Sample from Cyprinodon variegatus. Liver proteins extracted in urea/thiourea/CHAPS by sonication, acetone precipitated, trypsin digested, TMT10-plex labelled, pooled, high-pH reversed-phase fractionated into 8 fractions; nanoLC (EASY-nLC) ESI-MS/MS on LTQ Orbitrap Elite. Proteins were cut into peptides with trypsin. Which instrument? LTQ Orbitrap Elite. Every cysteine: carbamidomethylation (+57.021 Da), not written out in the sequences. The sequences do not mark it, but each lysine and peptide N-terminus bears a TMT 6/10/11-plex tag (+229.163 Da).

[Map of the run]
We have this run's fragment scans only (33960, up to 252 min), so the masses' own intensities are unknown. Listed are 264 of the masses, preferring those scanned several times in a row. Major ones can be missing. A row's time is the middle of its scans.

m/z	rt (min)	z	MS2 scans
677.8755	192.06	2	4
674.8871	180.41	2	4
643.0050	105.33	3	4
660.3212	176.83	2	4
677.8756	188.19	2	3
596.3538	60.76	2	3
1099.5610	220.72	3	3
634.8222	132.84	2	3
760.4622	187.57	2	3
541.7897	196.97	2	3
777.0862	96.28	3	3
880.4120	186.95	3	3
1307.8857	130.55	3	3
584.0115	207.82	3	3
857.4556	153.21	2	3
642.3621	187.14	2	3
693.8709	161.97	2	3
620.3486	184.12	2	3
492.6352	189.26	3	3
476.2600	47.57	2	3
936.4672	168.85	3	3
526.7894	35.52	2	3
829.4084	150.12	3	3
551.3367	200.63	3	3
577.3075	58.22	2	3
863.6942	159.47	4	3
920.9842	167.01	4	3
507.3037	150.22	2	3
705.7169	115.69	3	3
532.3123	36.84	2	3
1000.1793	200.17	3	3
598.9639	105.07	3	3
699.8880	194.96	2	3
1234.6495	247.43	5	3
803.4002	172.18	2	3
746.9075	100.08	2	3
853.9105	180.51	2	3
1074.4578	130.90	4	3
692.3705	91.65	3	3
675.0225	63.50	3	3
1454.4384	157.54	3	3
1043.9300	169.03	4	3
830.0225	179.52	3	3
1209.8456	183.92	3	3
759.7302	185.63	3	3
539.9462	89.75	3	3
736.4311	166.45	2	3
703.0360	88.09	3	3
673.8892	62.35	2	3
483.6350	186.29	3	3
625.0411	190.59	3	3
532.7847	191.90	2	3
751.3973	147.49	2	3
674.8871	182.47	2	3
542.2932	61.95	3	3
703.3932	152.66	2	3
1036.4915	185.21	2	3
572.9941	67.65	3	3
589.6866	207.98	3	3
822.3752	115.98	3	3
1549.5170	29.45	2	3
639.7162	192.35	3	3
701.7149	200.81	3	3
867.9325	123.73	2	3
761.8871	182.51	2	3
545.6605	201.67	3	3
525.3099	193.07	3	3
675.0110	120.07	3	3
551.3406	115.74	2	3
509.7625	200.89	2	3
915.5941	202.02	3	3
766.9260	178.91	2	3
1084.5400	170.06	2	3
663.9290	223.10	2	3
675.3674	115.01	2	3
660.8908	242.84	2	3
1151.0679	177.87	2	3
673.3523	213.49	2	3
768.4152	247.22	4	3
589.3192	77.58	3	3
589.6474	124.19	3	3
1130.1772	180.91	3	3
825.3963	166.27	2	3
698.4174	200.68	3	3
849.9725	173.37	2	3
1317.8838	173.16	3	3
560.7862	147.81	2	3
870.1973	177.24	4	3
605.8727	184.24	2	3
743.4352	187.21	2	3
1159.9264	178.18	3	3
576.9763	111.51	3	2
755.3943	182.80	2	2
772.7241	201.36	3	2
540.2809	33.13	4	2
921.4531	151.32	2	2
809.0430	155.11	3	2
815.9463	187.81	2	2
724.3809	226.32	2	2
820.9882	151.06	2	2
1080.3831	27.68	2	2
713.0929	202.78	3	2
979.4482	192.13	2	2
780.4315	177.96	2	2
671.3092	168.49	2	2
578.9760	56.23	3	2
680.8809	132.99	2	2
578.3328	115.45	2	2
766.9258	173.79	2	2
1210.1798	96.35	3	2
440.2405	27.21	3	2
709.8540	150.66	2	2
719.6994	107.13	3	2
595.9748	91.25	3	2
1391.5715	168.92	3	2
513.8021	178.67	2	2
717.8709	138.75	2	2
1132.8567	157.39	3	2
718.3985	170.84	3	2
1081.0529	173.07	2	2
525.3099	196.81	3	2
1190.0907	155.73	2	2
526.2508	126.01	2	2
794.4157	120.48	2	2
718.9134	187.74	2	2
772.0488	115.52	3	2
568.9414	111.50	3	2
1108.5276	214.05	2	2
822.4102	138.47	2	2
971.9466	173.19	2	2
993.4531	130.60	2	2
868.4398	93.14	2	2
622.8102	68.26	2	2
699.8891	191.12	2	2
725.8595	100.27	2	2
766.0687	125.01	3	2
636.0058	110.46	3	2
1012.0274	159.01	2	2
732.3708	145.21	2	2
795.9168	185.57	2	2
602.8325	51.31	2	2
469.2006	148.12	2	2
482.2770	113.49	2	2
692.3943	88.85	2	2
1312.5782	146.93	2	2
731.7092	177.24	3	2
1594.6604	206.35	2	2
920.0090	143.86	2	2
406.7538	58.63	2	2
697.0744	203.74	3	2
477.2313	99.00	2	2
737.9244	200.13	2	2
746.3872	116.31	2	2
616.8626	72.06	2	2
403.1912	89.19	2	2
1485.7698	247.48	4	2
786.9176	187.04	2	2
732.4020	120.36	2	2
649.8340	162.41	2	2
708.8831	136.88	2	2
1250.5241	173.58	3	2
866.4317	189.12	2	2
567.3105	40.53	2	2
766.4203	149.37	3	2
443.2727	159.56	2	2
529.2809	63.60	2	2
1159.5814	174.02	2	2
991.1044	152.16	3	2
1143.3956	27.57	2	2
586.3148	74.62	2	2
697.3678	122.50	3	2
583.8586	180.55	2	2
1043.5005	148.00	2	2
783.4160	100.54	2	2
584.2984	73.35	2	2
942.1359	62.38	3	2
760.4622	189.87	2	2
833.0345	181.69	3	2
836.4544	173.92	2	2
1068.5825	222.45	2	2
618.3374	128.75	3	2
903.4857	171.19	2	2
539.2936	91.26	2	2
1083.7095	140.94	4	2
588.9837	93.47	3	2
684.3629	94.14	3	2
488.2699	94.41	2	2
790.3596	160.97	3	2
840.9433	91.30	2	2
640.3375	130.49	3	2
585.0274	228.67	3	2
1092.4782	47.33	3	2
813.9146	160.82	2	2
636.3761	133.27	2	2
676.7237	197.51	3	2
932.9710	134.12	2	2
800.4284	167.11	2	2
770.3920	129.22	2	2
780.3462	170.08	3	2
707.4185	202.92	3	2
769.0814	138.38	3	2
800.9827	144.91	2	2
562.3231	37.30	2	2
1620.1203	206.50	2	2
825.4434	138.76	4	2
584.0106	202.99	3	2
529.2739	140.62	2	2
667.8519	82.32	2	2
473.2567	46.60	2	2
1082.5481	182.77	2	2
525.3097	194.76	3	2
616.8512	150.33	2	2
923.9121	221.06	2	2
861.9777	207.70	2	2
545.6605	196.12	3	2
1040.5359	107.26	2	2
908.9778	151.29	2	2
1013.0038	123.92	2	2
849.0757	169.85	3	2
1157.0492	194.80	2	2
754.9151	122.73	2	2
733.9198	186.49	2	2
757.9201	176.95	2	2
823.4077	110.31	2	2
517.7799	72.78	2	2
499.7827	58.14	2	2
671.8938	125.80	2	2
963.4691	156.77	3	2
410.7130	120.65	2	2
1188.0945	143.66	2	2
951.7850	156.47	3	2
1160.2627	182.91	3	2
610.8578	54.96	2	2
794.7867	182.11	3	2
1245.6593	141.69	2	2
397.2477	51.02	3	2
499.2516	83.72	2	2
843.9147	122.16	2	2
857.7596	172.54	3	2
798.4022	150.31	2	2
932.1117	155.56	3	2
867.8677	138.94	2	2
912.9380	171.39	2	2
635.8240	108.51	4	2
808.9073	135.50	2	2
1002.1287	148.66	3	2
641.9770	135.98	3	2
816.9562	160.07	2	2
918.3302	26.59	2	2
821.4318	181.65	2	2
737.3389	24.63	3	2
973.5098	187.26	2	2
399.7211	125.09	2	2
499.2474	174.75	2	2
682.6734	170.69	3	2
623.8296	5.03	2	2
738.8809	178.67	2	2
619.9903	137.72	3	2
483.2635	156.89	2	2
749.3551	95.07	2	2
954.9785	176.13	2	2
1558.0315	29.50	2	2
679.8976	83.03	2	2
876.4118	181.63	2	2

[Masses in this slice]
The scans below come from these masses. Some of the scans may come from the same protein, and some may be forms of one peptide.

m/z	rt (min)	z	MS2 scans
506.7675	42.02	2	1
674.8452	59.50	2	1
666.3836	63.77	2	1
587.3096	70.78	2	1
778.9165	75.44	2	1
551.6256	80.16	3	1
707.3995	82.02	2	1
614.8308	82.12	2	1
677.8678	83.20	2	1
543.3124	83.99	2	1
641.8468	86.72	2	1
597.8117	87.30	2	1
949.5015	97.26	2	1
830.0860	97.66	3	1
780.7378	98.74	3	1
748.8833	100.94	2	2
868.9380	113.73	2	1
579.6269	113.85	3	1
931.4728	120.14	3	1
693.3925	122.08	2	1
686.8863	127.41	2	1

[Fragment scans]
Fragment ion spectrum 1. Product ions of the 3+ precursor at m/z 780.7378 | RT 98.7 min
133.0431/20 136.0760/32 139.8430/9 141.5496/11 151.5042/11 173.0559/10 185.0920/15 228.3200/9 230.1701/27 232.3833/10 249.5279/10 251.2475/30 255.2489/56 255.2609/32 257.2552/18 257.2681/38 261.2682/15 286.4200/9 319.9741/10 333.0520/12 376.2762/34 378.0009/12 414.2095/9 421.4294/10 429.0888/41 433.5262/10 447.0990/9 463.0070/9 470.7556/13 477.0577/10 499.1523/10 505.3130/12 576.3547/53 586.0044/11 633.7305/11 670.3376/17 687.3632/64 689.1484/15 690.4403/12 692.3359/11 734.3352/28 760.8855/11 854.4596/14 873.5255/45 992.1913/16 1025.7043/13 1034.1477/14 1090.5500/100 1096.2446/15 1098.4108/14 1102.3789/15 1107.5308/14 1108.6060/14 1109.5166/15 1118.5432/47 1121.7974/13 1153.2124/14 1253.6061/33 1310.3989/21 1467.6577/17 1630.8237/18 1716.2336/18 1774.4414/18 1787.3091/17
Match: REGDIASCYADPSLAEK, highly likely, 90%
Protein: UDP-glucose 4-epimerase (A0A3Q2FNY4)
Identified fragments: 133.0431 = immonium C(cam); 136.0760 = immonium Y; 230.1701 = intact tag; 376.2762 = y1; 470.7556 = b7-H2O++; 505.3130 = y2; 576.3547 = y3; 670.3376 = b4-NH3; 687.3632 = b4; 734.3352 = b11++; 854.4596 = b6-NH3; 873.5255 = y6; 1090.5500 = a8; 1118.5432 = b8; 1467.6577 = b11

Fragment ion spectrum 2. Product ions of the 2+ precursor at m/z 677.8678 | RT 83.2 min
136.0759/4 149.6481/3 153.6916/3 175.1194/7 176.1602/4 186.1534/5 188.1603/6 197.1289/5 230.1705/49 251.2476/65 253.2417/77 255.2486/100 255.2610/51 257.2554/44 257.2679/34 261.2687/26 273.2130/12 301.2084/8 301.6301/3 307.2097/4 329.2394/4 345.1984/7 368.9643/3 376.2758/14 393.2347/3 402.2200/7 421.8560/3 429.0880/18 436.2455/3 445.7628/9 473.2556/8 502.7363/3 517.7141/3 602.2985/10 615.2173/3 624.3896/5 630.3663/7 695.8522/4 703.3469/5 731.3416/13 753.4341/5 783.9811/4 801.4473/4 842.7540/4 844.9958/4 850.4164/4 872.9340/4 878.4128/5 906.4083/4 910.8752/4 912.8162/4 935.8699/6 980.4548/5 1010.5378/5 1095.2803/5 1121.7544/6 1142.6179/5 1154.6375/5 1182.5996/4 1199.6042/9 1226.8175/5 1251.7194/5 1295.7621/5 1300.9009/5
Match: DGAEEFTK, highly likely, 90%
Protein: RNA-binding protein PNO1 (A0A3Q2CRQ0)
Identified fragments: 230.1705 = intact tag; 345.1984 = b1; 376.2758 = y1; 402.2200 = b2; 473.2556 = b3; 602.2985 = b4; 624.3896 = y3; 703.3469 = a5; 731.3416 = b5; 753.4341 = y4; 850.4164 = a6; 878.4128 = b6; 1010.5378 = y7

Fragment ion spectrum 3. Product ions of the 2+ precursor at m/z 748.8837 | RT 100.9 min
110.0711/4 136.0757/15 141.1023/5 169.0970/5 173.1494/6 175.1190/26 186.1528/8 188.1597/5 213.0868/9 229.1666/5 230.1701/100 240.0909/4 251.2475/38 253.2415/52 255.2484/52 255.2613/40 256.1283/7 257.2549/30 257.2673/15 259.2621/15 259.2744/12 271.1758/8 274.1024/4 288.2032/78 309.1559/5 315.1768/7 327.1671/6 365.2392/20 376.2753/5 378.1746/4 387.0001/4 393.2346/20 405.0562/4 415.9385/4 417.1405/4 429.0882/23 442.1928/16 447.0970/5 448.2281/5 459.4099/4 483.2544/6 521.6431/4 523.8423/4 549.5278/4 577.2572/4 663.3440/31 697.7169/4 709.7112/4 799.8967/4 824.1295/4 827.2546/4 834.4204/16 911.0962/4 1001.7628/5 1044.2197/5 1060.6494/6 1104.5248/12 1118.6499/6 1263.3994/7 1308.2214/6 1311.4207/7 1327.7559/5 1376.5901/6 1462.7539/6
Match: YPASADYPDLR, highly likely, 90%
Protein: Creatine kinase U-type, mitochondrial (A0A3Q2DYS4)
Identified fragments: 136.0757 = immonium Y; 175.1190 = y1; 230.1701 = intact tag; 256.1283 = int PAS; 271.1758 = y2-NH3; 274.1024 = int SAD; 288.2032 = y2; 327.1671 = int PASA; 365.2392 = a1; 393.2346 = b1; 442.1928 = int PASAD; 483.2544 = y4-NH3; 663.3440 = y5; 834.4204 = b6; 1104.5248 = y10

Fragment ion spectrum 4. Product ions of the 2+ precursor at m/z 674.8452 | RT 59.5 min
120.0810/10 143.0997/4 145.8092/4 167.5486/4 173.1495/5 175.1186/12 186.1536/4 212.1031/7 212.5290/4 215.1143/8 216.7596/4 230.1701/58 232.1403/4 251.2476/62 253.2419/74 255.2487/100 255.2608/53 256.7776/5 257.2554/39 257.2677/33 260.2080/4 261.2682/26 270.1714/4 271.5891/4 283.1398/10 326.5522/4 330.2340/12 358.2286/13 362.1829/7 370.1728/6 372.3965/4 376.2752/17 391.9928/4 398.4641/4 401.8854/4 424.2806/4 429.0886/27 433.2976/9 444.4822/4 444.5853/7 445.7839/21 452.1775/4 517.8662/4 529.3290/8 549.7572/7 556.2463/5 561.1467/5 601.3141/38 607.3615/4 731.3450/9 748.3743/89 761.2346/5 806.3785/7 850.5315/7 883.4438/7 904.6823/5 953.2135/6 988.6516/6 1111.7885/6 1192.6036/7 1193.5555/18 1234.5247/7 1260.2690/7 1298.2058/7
Match: QQDPNASFGR, more likely than not, 70%
Protein: Acyl-CoA synthetase short-chain family member 3, mitochondrial (A0A3Q2E9T4), if the peptide is right
Identified fragments: 120.0810 = immonium F; 175.1186 = y1; 215.1143 = y2-NH3; 230.1701 = intact tag; 232.1403 = y2; 283.1398 = int PNA; 330.2340 = a1; 358.2286 = b1; 362.1829 = y3-NH3; 370.1728 = int PNAS; 601.3141 = b3; 731.3450 = y7-NH3; 748.3743 = y7; 883.4438 = b6

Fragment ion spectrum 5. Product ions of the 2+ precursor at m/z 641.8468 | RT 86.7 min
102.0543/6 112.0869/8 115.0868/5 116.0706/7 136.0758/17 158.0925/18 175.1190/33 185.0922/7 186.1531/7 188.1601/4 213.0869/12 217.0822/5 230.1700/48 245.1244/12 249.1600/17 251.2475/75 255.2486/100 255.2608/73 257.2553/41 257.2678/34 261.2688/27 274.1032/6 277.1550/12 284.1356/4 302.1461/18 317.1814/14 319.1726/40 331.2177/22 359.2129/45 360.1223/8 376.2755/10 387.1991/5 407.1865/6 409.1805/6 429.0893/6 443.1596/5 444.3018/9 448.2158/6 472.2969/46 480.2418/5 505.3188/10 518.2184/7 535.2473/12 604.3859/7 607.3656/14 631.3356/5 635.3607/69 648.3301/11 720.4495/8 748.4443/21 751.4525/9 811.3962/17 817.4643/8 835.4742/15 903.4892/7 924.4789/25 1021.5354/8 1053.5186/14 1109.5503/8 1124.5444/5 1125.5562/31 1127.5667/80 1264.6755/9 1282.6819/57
Match: ELYISEGSR, almost certain, 99%
Protein: FinTRIM family, member 82 (A0A3Q2D7F3)
Identified fragments: 102.0543 = immonium E; 112.0869 = immonium R-NH3; 136.0758 = immonium Y; 158.0925 = y1-NH3; 175.1190 = y1; 230.1700 = intact tag; 245.1244 = y2-NH3; 274.1032 = int SEG; 302.1461 = y3-NH3; 319.1726 = y3; 331.2177 = a1; 359.2129 = b1; 444.3018 = a2; 448.2158 = y4; 472.2969 = b2; 518.2184 = y5-NH3; 535.2473 = y5; 607.3656 = a3; 635.3607 = b3; 648.3301 = y6; 720.4495 = a4; 748.4443 = b4; 811.3962 = y7; 817.4643 = b5-H2O; 835.4742 = b5; 924.4789 = y8; 1021.5354 = b7; 1282.6819 = prec

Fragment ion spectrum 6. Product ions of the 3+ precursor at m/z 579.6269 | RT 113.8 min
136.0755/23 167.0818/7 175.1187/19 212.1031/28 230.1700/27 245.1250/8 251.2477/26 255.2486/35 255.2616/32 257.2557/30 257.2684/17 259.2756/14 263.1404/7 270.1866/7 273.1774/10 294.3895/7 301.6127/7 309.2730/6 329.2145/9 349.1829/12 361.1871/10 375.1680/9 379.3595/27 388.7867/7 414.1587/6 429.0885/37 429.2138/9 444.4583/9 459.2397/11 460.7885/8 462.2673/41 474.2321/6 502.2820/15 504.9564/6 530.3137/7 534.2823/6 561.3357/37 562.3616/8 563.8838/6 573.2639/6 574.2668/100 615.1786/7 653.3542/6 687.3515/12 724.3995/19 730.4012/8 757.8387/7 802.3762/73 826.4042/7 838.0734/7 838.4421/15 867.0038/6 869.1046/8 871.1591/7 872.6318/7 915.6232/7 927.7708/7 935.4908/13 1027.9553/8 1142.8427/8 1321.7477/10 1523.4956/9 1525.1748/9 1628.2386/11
Match: GGDDLDPNYVLSSR, almost certain, 99%
Protein: creatine kinase (CKM, A0A3Q2D194)
Identified fragments: 136.0755 = immonium Y; 175.1187 = y1; 230.1700 = intact tag; 245.1250 = y2-NH3; 349.1829 = y3; 375.1680 = int PNY; 459.2397 = b3; 462.2673 = y4; 474.2321 = int PNYV; 561.3357 = y5; 574.2668 = b4; 687.3515 = b5; 724.3995 = y6; 802.3762 = b6; 838.4421 = y7; 935.4908 = y8

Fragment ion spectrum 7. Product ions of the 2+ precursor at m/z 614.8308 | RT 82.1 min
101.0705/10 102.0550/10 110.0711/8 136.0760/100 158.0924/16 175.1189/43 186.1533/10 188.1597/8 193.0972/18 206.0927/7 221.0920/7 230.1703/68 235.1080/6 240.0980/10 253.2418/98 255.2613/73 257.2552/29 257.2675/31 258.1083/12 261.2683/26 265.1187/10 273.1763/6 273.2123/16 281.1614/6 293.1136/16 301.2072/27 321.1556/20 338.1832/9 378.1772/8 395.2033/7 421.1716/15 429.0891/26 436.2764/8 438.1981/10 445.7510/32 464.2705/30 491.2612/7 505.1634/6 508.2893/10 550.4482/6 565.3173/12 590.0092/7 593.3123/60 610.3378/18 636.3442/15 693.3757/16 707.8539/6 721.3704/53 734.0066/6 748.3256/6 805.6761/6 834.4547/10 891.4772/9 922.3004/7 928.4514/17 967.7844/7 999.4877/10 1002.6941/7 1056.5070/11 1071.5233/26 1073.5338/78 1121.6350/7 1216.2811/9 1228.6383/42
Match: AYEQLGYR, almost certain, 99%
Protein: Solute carrier family 38 member 3a (A0A3Q2DKQ6)
Identified fragments: 101.0705 = immonium Q; 102.0550 = immonium E; 136.0760 = immonium Y; 158.0924 = y1-NH3; 175.1189 = y1; 230.1703 = intact tag; 273.2123 = a1; 301.2072 = b1; 321.1556 = y2-NH3; 338.1832 = y2; 378.1772 = y3-NH3; 395.2033 = y3; 421.1716 = int YEQ; 436.2764 = a2; 464.2705 = b2; 491.2612 = y4-NH3; 508.2893 = y4; 565.3173 = a3; 593.3123 = b3; 636.3442 = y5; 693.3757 = a4; 721.3704 = b4; 834.4547 = b5; 891.4772 = b6; 928.4514 = y7

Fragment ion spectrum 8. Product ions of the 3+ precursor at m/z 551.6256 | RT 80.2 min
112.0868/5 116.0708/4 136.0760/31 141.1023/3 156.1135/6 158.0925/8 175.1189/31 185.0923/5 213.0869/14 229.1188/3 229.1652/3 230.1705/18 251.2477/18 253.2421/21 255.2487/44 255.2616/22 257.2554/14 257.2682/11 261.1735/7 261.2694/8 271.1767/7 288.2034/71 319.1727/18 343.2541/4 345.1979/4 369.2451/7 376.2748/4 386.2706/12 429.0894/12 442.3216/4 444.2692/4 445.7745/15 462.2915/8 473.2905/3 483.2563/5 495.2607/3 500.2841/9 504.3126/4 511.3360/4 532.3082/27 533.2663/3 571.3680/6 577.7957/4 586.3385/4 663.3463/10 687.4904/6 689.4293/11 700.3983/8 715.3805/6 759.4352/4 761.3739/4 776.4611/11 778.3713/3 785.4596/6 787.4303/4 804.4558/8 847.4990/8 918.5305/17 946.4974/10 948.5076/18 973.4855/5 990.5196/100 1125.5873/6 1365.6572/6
Against scan 3, this peptide measures about 156.10 Da heavier. Recurring here: scan 3's y1, y2 and y5. Moved by the same mass: that scan's b6 to 990.5196 (b7 here).
Match: RYPASADYPDLR, almost certain, 99%
Protein: Creatine kinase U-type, mitochondrial (A0A3Q2DYS4)
Identified fragments: 112.0868 = immonium R-NH3; 136.0760 = immonium Y; 158.0925 = y1-NH3; 175.1189 = y1; 185.0923 = int PD-CO; 213.0869 = int PD; 229.1188 = int DL; 230.1705 = intact tag; 271.1767 = y2-NH3; 288.2034 = y2; 386.2706 = b1; 483.2563 = y4-NH3; 500.2841 = y4; 532.3082 = b2-NH3; 663.3463 = y5; 700.3983 = b4-NH3; 776.4611 = a5; 778.3713 = y6; 787.4303 = b5-NH3; 804.4558 = b5; 973.4855 = b7-NH3; 990.5196 = b7; 1365.6572 = b10

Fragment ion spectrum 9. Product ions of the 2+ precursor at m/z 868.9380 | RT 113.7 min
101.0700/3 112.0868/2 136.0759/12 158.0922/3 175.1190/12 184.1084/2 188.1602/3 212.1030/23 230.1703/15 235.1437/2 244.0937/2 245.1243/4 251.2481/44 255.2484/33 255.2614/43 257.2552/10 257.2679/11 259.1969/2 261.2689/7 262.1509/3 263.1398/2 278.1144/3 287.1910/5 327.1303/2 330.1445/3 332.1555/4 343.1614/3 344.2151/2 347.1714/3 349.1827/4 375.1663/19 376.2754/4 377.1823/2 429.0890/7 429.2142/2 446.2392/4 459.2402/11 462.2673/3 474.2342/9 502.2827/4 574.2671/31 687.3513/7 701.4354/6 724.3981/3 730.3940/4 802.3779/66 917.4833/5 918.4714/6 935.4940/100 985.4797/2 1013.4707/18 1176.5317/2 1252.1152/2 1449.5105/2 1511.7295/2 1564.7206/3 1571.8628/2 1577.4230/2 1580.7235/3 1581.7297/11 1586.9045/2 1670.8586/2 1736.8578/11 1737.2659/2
Same neutral mass as scan 6, at another charge and at about the same time. Shared peaks include scan 6's b4, b5, b6, y1, y3, y4, y6 and y8.
Match: GGDDLDPNYVLSSR, almost certain, 99%
Protein: creatine kinase (CKM, A0A3Q2D194)
Identified fragments: 112.0868 = immonium R-NH3; 136.0759 = immonium Y; 158.0922 = y1-NH3; 175.1190 = y1; 184.1084 = int PN-CO; 212.1030 = int PN; 230.1703 = intact tag; 235.1437 = int YV-CO; 245.1243 = y2-NH3; 259.1969 = a1; 262.1509 = y2; 263.1398 = int YV; 278.1144 = int NY; 287.1910 = b1; 327.1303 = int DPN; 332.1555 = y3-NH3; 344.2151 = b2; 349.1827 = y3; 375.1663 = int PNY; 377.1823 = int NYV; 459.2402 = b3; 462.2673 = y4; 474.2342 = int PNYV; 574.2671 = b4; 687.3513 = b5; 724.3981 = y6; 802.3779 = b6; 917.4833 = y8-H2O; 918.4714 = y8-NH3; 935.4940 = y8; 985.4797 = a8; 1013.4707 = b8; 1176.5317 = b9; 1736.8578 = prec

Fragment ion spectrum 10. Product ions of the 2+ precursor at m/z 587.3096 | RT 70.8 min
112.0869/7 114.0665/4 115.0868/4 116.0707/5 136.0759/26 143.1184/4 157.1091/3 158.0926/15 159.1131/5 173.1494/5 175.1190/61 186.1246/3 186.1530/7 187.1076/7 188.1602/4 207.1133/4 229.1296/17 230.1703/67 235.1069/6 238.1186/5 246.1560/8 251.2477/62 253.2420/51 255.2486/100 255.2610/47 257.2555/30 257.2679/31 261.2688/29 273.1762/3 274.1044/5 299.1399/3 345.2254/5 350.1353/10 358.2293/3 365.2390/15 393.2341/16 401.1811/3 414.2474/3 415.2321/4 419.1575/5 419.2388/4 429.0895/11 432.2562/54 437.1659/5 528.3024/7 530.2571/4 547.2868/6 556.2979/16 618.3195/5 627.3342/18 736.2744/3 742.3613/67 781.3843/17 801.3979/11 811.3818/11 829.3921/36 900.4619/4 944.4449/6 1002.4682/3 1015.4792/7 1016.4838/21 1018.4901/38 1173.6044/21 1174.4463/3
Match: YYADSVAR, almost certain, 99%
Protein: Methylcrotonoyl-CoA carboxylase beta chain, mitochondrial (A0A3Q2CWN8)
Identified fragments: 112.0869 = immonium R-NH3; 136.0759 = immonium Y; 157.1091 = y1-H2O; 158.0926 = y1-NH3; 175.1190 = y1; 229.1296 = y2-NH3; 230.1703 = intact tag; 246.1560 = y2; 274.1044 = int ADS; 345.2254 = y3; 350.1353 = int YAD; 365.2390 = a1; 393.2341 = b1; 414.2474 = y4-H2O; 415.2321 = y4-NH3; 432.2562 = y4; 437.1659 = int YADS; 528.3024 = a2; 530.2571 = y5-NH3; 547.2868 = y5; 556.2979 = b2; 618.3195 = y6; 627.3342 = b3; 742.3613 = b4; 781.3843 = y7; 801.3979 = a5; 811.3818 = b5-H2O; 829.3921 = b5; 1173.6044 = prec

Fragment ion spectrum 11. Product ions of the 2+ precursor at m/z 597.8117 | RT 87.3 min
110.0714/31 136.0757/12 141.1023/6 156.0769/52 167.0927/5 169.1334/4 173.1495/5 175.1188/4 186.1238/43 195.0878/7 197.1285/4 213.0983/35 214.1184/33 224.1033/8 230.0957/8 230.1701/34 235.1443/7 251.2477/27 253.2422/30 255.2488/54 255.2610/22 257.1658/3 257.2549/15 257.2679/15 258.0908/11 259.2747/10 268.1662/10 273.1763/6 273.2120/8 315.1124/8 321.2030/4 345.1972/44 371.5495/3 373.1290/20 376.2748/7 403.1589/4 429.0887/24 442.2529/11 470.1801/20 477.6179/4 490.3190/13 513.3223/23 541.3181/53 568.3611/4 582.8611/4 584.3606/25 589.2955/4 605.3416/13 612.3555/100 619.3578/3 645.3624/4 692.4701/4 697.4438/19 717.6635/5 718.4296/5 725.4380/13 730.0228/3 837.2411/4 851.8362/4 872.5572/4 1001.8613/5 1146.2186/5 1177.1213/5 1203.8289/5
Match: DPVAIPCGH, almost certain, 99%
Protein: FinTRIM family, member 82 (A0A3Q2D7F3)
Identified fragments: 110.0714 = immonium H; 156.0769 = y1; 169.1334 = int PV-CO; 195.0878 = y2-H2O; 197.1285 = int PV; 213.0983 = y2; 230.0957 = int PC-CO; 230.1701 = intact tag; 258.0908 = int PC; 268.1662 = int PVA; 315.1124 = int PCG; 345.1972 = b1; 373.1290 = y3; 442.2529 = b2; 470.1801 = y4; 513.3223 = a3; 541.3181 = b3; 584.3606 = a4; 589.2955 = prec-NH3++; 612.3555 = b4; 697.4438 = a5; 725.4380 = b5

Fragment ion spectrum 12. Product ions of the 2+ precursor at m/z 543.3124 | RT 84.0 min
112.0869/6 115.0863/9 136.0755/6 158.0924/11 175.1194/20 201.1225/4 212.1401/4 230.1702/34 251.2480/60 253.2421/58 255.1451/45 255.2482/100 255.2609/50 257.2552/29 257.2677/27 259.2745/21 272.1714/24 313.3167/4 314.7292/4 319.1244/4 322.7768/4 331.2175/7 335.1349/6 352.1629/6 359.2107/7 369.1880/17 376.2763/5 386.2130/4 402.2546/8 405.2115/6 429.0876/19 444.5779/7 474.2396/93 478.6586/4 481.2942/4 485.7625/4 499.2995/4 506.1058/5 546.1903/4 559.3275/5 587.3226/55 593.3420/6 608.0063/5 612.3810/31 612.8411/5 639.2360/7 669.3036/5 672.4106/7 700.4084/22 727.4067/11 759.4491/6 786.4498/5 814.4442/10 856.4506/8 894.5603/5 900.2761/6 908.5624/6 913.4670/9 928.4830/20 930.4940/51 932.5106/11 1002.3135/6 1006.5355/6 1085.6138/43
Match: EDILNPR, highly likely, 90%
Protein: Drebrin-like protein A (A0A3Q2EJ72)
Identified fragments: 112.0869 = immonium R-NH3; 158.0924 = y1-NH3; 175.1194 = y1; 230.1702 = intact tag; 255.1451 = y2-NH3; 272.1714 = y2; 331.2175 = a1; 359.2107 = b1; 369.1880 = y3-NH3; 386.2130 = y3; 474.2396 = b2; 499.2995 = y4; 559.3275 = a3; 587.3226 = b3; 612.3810 = y5; 672.4106 = a4; 700.4084 = b4; 727.4067 = y6; 786.4498 = a5; 814.4442 = b5; 1085.6138 = prec

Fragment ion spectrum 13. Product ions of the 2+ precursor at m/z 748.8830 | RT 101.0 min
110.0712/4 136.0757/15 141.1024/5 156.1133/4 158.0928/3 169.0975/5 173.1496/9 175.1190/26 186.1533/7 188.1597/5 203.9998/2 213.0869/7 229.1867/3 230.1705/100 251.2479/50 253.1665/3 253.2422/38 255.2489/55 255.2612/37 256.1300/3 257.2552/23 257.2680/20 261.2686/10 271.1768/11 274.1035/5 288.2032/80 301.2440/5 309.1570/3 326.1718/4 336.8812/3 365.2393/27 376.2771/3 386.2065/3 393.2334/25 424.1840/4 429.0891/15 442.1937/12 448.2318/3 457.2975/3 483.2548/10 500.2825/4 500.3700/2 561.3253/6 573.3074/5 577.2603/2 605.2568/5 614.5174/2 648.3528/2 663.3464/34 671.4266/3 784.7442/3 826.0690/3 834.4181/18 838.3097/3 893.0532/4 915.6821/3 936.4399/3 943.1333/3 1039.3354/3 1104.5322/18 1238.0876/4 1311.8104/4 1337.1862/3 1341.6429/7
Same precursor as scan 3 and at about the same time. Shared peaks include that scan's b1, b6, y1, y2, y5 and y10.
Match: YPASADYPDLR, almost certain, 99%
Protein: Creatine kinase U-type, mitochondrial (A0A3Q2DYS4)
Identified fragments: 136.0757 = immonium Y; 158.0928 = y1-NH3; 175.1190 = y1; 230.1705 = intact tag; 256.1300 = int PAS; 271.1768 = y2-NH3; 274.1035 = int SAD; 288.2032 = y2; 326.1718 = int PDL; 365.2393 = a1; 386.2065 = y3-NH3; 393.2334 = b1; 442.1937 = int PASAD; 483.2548 = y4-NH3; 500.2825 = y4; 561.3253 = b3; 605.2568 = int PASADY; 648.3528 = b4; 663.3464 = y5; 834.4181 = b6; 936.4399 = y8; 1104.5322 = y10

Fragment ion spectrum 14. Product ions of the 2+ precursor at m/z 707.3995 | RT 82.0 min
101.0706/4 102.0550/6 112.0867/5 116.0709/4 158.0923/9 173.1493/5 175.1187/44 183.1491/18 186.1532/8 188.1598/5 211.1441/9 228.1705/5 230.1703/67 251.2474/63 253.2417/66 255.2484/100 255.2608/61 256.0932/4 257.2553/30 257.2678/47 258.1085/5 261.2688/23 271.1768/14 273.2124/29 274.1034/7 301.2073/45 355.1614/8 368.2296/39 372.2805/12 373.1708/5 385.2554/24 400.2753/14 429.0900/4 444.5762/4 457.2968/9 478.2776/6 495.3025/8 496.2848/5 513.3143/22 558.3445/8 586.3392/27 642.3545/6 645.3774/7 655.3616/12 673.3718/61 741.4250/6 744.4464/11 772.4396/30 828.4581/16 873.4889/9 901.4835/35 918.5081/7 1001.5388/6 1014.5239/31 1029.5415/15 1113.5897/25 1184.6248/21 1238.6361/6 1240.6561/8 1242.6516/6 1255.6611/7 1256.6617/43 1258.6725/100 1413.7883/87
Match: AVGESVEQPLR, almost certain, 99%
Protein: UDP-glucose 4-epimerase (A0A3Q2FNY4)
Identified fragments: 101.0706 = immonium Q; 102.0550 = immonium E; 112.0867 = immonium R-NH3; 158.0923 = y1-NH3; 175.1187 = y1; 230.1703 = intact tag; 256.0932 = int GES-H2O; 271.1768 = y2-NH3; 273.2124 = a1; 274.1034 = int GES; 301.2073 = b1; 355.1614 = int EQP; 368.2296 = y3-NH3; 372.2805 = a2; 373.1708 = int VGES; 385.2554 = y3; 400.2753 = b2; 457.2968 = b3; 495.3025 = y4-H2O; 496.2848 = y4-NH3; 513.3143 = y4; 558.3445 = a4; 586.3392 = b4; 642.3545 = y5; 645.3774 = a5; 655.3616 = b5-H2O; 673.3718 = b5; 741.4250 = y6; 744.4464 = a6; 772.4396 = b6; 828.4581 = y7; 873.4889 = a7; 901.4835 = b7; 1014.5239 = y9; 1029.5415 = b8; 1113.5897 = y10; 1413.7883 = prec

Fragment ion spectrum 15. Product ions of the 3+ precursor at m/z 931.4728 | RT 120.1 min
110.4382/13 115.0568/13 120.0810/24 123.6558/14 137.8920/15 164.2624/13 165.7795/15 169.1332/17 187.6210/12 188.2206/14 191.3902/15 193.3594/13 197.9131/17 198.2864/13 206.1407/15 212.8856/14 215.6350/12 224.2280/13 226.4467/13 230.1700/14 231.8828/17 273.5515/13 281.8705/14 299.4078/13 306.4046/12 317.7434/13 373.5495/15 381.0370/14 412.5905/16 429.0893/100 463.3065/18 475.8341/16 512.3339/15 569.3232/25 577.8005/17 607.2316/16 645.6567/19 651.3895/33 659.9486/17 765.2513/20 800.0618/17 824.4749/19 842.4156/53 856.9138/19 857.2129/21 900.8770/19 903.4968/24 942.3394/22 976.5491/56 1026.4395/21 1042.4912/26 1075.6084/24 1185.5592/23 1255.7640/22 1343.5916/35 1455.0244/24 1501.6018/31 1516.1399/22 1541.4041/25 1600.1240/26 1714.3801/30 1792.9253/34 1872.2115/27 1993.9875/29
Match: GPGGASADAEGEDFQVVPVESTSK, highly likely, 90%
Protein: pre-rRNA processing protein FTSJ3 (FTSJ3, A0A3Q2DVB3)
Identified fragments: 120.0810 = immonium F; 230.1700 = intact tag; 463.3065 = y2; 569.3232 = b5; 651.3895 = y4; 842.4156 = b8; 976.5491 = y7; 1042.4912 = b10; 1075.6084 = y8; 1343.5916 = b13

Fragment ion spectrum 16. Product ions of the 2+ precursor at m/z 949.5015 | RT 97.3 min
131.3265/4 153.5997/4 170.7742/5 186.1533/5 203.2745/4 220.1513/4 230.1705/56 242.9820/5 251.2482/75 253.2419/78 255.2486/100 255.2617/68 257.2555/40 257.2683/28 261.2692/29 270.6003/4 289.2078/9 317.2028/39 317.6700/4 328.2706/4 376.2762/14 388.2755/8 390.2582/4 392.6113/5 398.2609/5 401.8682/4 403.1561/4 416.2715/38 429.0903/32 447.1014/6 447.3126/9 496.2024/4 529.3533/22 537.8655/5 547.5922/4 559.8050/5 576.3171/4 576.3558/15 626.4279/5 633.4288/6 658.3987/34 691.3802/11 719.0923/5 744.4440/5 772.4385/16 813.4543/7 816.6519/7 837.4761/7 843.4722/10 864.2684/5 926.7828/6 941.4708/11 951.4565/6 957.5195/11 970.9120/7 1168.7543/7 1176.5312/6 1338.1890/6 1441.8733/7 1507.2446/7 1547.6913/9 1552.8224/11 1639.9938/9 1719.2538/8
Match: SVLENANSYDEAK, almost certain, 99%
Protein: Acid ceramidase (A0A3Q2FQP6)
Identified fragments: 230.1705 = intact tag; 289.2078 = a1; 317.2028 = b1; 376.2762 = y1; 388.2755 = a2; 398.2609 = b2-H2O; 416.2715 = b2; 447.3126 = y2; 529.3533 = b3; 576.3558 = y3; 658.3987 = b4; 691.3802 = y4; 744.4440 = a5; 772.4385 = b5; 843.4722 = b6; 941.4708 = y6; 957.5195 = b7

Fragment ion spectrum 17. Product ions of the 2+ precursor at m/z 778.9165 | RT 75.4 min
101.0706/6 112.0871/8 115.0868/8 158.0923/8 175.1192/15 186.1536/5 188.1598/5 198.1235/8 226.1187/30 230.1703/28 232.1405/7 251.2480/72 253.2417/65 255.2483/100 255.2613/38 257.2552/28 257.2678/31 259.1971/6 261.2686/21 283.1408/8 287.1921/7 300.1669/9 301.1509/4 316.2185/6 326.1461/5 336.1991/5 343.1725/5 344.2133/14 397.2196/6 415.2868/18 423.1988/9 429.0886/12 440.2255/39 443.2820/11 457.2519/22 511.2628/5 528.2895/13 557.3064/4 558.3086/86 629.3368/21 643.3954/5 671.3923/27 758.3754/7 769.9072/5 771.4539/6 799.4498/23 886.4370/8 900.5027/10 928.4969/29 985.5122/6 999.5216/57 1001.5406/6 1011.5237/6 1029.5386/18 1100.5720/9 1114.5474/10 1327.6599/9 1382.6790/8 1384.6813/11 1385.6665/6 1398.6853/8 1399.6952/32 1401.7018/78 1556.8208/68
Match: GGVDLQETAPQGR, almost certain, 99%
Protein: small monomeric GTPase (A0A3Q2CQR0)
Identified fragments: 101.0706 = immonium Q; 112.0871 = immonium R-NH3; 158.0923 = y1-NH3; 175.1192 = y1; 230.1703 = intact tag; 232.1405 = y2; 259.1971 = a1; 283.1408 = int PQG; 287.1921 = b1; 316.2185 = a2; 343.1725 = y3-NH3; 344.2133 = b2; 415.2868 = a3; 440.2255 = y4-NH3; 443.2820 = b3; 457.2519 = y4; 511.2628 = y5-NH3; 528.2895 = y5; 558.3086 = b4; 629.3368 = y6; 643.3954 = a5; 671.3923 = b5; 758.3754 = y7; 769.9072 = prec-H2O++; 771.4539 = a6; 799.4498 = b6; 886.4370 = y8; 900.5027 = a7; 928.4969 = b7; 999.5216 = y9; 1001.5406 = a8; 1011.5237 = b8-H2O; 1029.5386 = b8; 1100.5720 = b9; 1114.5474 = y10; 1556.8208 = prec

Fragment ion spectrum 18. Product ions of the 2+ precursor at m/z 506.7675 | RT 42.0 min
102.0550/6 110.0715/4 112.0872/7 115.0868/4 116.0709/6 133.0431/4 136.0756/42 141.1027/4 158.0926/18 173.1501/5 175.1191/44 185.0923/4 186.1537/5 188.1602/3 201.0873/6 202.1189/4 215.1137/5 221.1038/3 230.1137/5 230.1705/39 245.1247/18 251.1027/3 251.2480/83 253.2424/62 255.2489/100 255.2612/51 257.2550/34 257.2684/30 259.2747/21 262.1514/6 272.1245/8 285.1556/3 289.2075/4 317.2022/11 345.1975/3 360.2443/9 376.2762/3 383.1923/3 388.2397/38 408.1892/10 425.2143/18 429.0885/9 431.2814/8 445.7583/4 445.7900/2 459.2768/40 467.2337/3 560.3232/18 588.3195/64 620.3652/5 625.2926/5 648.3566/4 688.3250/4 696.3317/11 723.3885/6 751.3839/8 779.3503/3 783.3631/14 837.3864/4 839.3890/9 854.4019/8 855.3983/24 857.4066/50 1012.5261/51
Match: SAAEYSR, almost certain, 99%
Protein: Acetylserotonin O-methyltransferase-like (A0A3Q2G6K0)
Identified fragments: 102.0550 = immonium E; 112.0872 = immonium R-NH3; 136.0756 = immonium Y; 158.0926 = y1-NH3; 175.1191 = y1; 230.1705 = intact tag; 245.1247 = y2-NH3; 262.1514 = y2; 272.1245 = int AAE; 289.2075 = a1; 317.2022 = b1; 360.2443 = a2; 388.2397 = b2; 408.1892 = y3-NH3; 425.2143 = y3; 431.2814 = a3; 459.2768 = b3; 560.3232 = a4; 588.3195 = b4; 625.2926 = y5; 696.3317 = y6; 723.3885 = a5; 751.3839 = b5; 1012.5261 = prec

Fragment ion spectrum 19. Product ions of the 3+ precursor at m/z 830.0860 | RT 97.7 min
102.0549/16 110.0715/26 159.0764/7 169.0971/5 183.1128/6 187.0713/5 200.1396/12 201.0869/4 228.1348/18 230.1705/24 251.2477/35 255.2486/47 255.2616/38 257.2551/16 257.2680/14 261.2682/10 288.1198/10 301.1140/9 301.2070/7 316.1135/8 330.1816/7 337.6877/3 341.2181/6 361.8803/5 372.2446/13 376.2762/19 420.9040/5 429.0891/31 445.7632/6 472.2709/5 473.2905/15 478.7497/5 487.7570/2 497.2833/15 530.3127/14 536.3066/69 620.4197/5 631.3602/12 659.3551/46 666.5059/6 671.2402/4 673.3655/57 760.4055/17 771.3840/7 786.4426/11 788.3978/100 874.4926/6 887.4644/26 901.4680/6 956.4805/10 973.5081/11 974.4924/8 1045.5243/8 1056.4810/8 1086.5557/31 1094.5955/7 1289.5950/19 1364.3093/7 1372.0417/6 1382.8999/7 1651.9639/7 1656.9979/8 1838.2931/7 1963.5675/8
Match: AATGEEVSAEDLGGADLHCK, almost certain, 99%
Protein: Methylcrotonoyl-CoA carboxylase beta chain, mitochondrial (A0A3Q2CWN8)
Identified fragments: 102.0549 = immonium E; 110.0715 = immonium H; 159.0764 = int TG; 187.0713 = int GE; 201.0869 = int AE; 228.1348 = int LGG; 230.1705 = intact tag; 288.1198 = int TGE; 301.1140 = int GGAD; 301.2070 = b1; 316.1135 = int GEE; 372.2446 = b2; 376.2762 = y1; 473.2905 = b3; 530.3127 = b4; 536.3066 = y2; 631.3602 = a5; 659.3551 = b5; 673.3655 = y3; 760.4055 = a6; 786.4426 = y4; 788.3978 = b6; 887.4644 = b7; 901.4680 = y5; 956.4805 = b8-H2O; 974.4924 = b8; 1045.5243 = b9; 1086.5557 = y8; 1289.5950 = b11

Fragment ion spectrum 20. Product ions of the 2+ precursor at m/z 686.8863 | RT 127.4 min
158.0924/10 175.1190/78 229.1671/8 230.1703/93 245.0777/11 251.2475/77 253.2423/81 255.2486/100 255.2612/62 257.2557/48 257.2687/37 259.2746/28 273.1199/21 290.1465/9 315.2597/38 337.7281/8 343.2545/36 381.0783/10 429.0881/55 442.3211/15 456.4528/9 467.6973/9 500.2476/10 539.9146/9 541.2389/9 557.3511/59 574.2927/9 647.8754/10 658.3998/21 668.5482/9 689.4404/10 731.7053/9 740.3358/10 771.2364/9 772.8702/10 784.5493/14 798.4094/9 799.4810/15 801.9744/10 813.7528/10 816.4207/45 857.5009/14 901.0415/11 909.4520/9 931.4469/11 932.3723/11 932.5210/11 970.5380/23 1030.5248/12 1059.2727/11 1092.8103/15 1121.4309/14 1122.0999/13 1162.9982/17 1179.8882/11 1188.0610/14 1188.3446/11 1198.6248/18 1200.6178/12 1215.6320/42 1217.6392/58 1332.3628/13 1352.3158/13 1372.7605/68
Match: LVDELGNLDR, almost certain, 99%
Protein: FinTRIM family, member 82 (A0A3Q2D7F3)
Identified fragments: 158.0924 = y1-NH3; 175.1190 = y1; 230.1703 = intact tag; 273.1199 = y2-NH3; 290.1465 = y2; 315.2597 = a1; 343.2545 = b1; 442.3211 = b2; 500.2476 = y4-NH3; 557.3511 = b3; 574.2927 = y5; 798.4094 = y7-H2O; 799.4810 = b5; 816.4207 = y7; 931.4469 = y8; 970.5380 = b7; 1030.5248 = y9; 1372.7605 = prec

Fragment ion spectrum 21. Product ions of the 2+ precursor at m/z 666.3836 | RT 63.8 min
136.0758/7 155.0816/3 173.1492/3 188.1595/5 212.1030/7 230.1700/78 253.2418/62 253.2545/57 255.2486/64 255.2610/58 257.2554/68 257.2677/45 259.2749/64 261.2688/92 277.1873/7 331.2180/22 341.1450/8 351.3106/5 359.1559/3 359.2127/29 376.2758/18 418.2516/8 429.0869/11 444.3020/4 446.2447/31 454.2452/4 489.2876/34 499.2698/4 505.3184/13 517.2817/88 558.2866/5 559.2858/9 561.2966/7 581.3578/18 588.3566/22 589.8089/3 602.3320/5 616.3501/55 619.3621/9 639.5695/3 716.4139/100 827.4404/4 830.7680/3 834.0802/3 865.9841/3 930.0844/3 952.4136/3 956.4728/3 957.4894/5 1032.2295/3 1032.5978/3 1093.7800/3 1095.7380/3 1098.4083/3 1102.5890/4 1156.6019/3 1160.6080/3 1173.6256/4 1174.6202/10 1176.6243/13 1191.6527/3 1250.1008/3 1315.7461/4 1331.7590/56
Match: ESAVPNEK, almost certain, 99%
Protein: glycogenin glucosyltransferase (A0A3Q2D9U7)
Identified fragments: 230.1700 = intact tag; 331.2180 = a1; 341.1450 = int PNE; 359.2127 = b1; 376.2758 = y1; 418.2516 = a2; 446.2447 = b2; 489.2876 = a3; 499.2698 = b3-H2O; 505.3184 = y2; 517.2817 = b3; 588.3566 = a4; 602.3320 = y3-NH3; 616.3501 = b4; 619.3621 = y3; 716.4139 = y4; 827.4404 = b6; 1331.7590 = prec

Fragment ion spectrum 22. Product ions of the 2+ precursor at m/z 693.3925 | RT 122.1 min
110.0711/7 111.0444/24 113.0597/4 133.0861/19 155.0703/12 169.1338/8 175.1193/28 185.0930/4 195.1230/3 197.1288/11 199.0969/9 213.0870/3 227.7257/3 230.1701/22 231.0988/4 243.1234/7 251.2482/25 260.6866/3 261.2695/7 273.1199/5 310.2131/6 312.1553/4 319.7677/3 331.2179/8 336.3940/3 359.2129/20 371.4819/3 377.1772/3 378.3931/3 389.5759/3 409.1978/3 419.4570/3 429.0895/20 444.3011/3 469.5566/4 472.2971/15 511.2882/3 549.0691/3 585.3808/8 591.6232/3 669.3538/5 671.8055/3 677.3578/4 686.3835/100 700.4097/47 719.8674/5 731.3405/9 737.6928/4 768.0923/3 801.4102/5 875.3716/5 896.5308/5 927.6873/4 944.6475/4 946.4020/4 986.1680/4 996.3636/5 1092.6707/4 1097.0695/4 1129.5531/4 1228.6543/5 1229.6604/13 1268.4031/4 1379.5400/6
Match: ELLDPVISDR, highly likely, 90%
Protein: creatine kinase (CKM, A0A3Q2D194)
Identified fragments: 169.1338 = int PV-CO; 175.1193 = y1; 185.0930 = int DP-CO; 197.1288 = int PV; 213.0870 = int DP; 230.1701 = intact tag; 273.1199 = y2-NH3; 310.2131 = int PVI; 312.1553 = int DPV; 331.2179 = a1; 359.2129 = b1; 377.1772 = y3; 444.3011 = a2; 472.2971 = b2; 585.3808 = b3; 669.3538 = y6-NH3; 686.3835 = y6; 700.4097 = b4; 801.4102 = y7; 896.5308 = b6

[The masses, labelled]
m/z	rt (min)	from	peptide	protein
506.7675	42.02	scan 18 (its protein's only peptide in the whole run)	SAAEYSR	Acetylserotonin O-methyltransferase-like (A0A3Q2G6K0) (rests on one peptide)
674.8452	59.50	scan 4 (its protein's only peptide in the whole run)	QQDPNASFGR (uncertain)	Acyl-CoA synthetase short-chain family member 3, mitochondrial (A0A3Q2E9T4), if the peptide is right (rests on one peptide)
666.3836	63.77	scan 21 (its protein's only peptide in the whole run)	ESAVPNEK	glycogenin glucosyltransferase (A0A3Q2D9U7) (rests on one peptide)
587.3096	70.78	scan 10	YYADSVAR	Methylcrotonoyl-CoA carboxylase beta chain, mitochondrial (A0A3Q2CWN8)
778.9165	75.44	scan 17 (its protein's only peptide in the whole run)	GGVDLQETAPQGR	small monomeric GTPase (A0A3Q2CQR0) (rests on one peptide)
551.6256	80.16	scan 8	RYPASADYPDLR	Creatine kinase U-type, mitochondrial (A0A3Q2DYS4)
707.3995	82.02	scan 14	AVGESVEQPLR	UDP-glucose 4-epimerase (A0A3Q2FNY4)
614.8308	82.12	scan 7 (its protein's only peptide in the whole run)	AYEQLGYR	Solute carrier family 38 member 3a (A0A3Q2DKQ6) (rests on one peptide)
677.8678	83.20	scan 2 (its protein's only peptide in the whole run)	DGAEEFTK	RNA-binding protein PNO1 (A0A3Q2CRQ0) (rests on one peptide)
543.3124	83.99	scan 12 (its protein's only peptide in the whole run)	EDILNPR	Drebrin-like protein A (A0A3Q2EJ72) (rests on one peptide)
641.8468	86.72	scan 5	ELYISEGSR	FinTRIM family, member 82 (A0A3Q2D7F3)
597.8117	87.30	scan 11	DPVAIPCGH	FinTRIM family, member 82 (A0A3Q2D7F3)
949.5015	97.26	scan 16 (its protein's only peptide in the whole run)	SVLENANSYDEAK	Acid ceramidase (A0A3Q2FQP6) (rests on one peptide)
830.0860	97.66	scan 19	AATGEEVSAEDLGGADLHCK	Methylcrotonoyl-CoA carboxylase beta chain, mitochondrial (A0A3Q2CWN8)
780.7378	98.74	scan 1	REGDIASCYADPSLAEK	UDP-glucose 4-epimerase (A0A3Q2FNY4)
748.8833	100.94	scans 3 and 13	YPASADYPDLR	Creatine kinase U-type, mitochondrial (A0A3Q2DYS4)
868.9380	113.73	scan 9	GGDDLDPNYVLSSR	CKM
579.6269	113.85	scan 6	GGDDLDPNYVLSSR	CKM
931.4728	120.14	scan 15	GPGGASADAEGEDFQVVPVESTSK	FTSJ3
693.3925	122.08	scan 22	ELLDPVISDR	CKM
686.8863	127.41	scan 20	LVDELGNLDR	FinTRIM family, member 82 (A0A3Q2D7F3)

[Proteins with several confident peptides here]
- Scans 1 and 14: 2 peptides of UDP-glucose 4-epimerase (A0A3Q2FNY4). These scans cover residues 93-103 and 300-316 of its 350 residues.
- Scans 3, 8 and 13: 2 peptides of Creatine kinase U-type, mitochondrial (A0A3Q2DYS4). These scans cover residues 45-56 of its 415 residues.
- Scans 5, 11 and 20: 3 peptides of FinTRIM family, member 82 (A0A3Q2D7F3). These scans cover residues 20-28, 141-150 and 415-423 of its 573 residues.
- Scans 6, 9 and 22: 2 peptides of creatine kinase (CKM, A0A3Q2D194). These scans cover residues 88-97 and 118-131 of its 382 residues.
- Scans 10 and 19: 2 peptides of Methylcrotonoyl-CoA carboxylase beta chain, mitochondrial (A0A3Q2CWN8). These scans cover residues 24-31 and 250-269 of its 564 residues.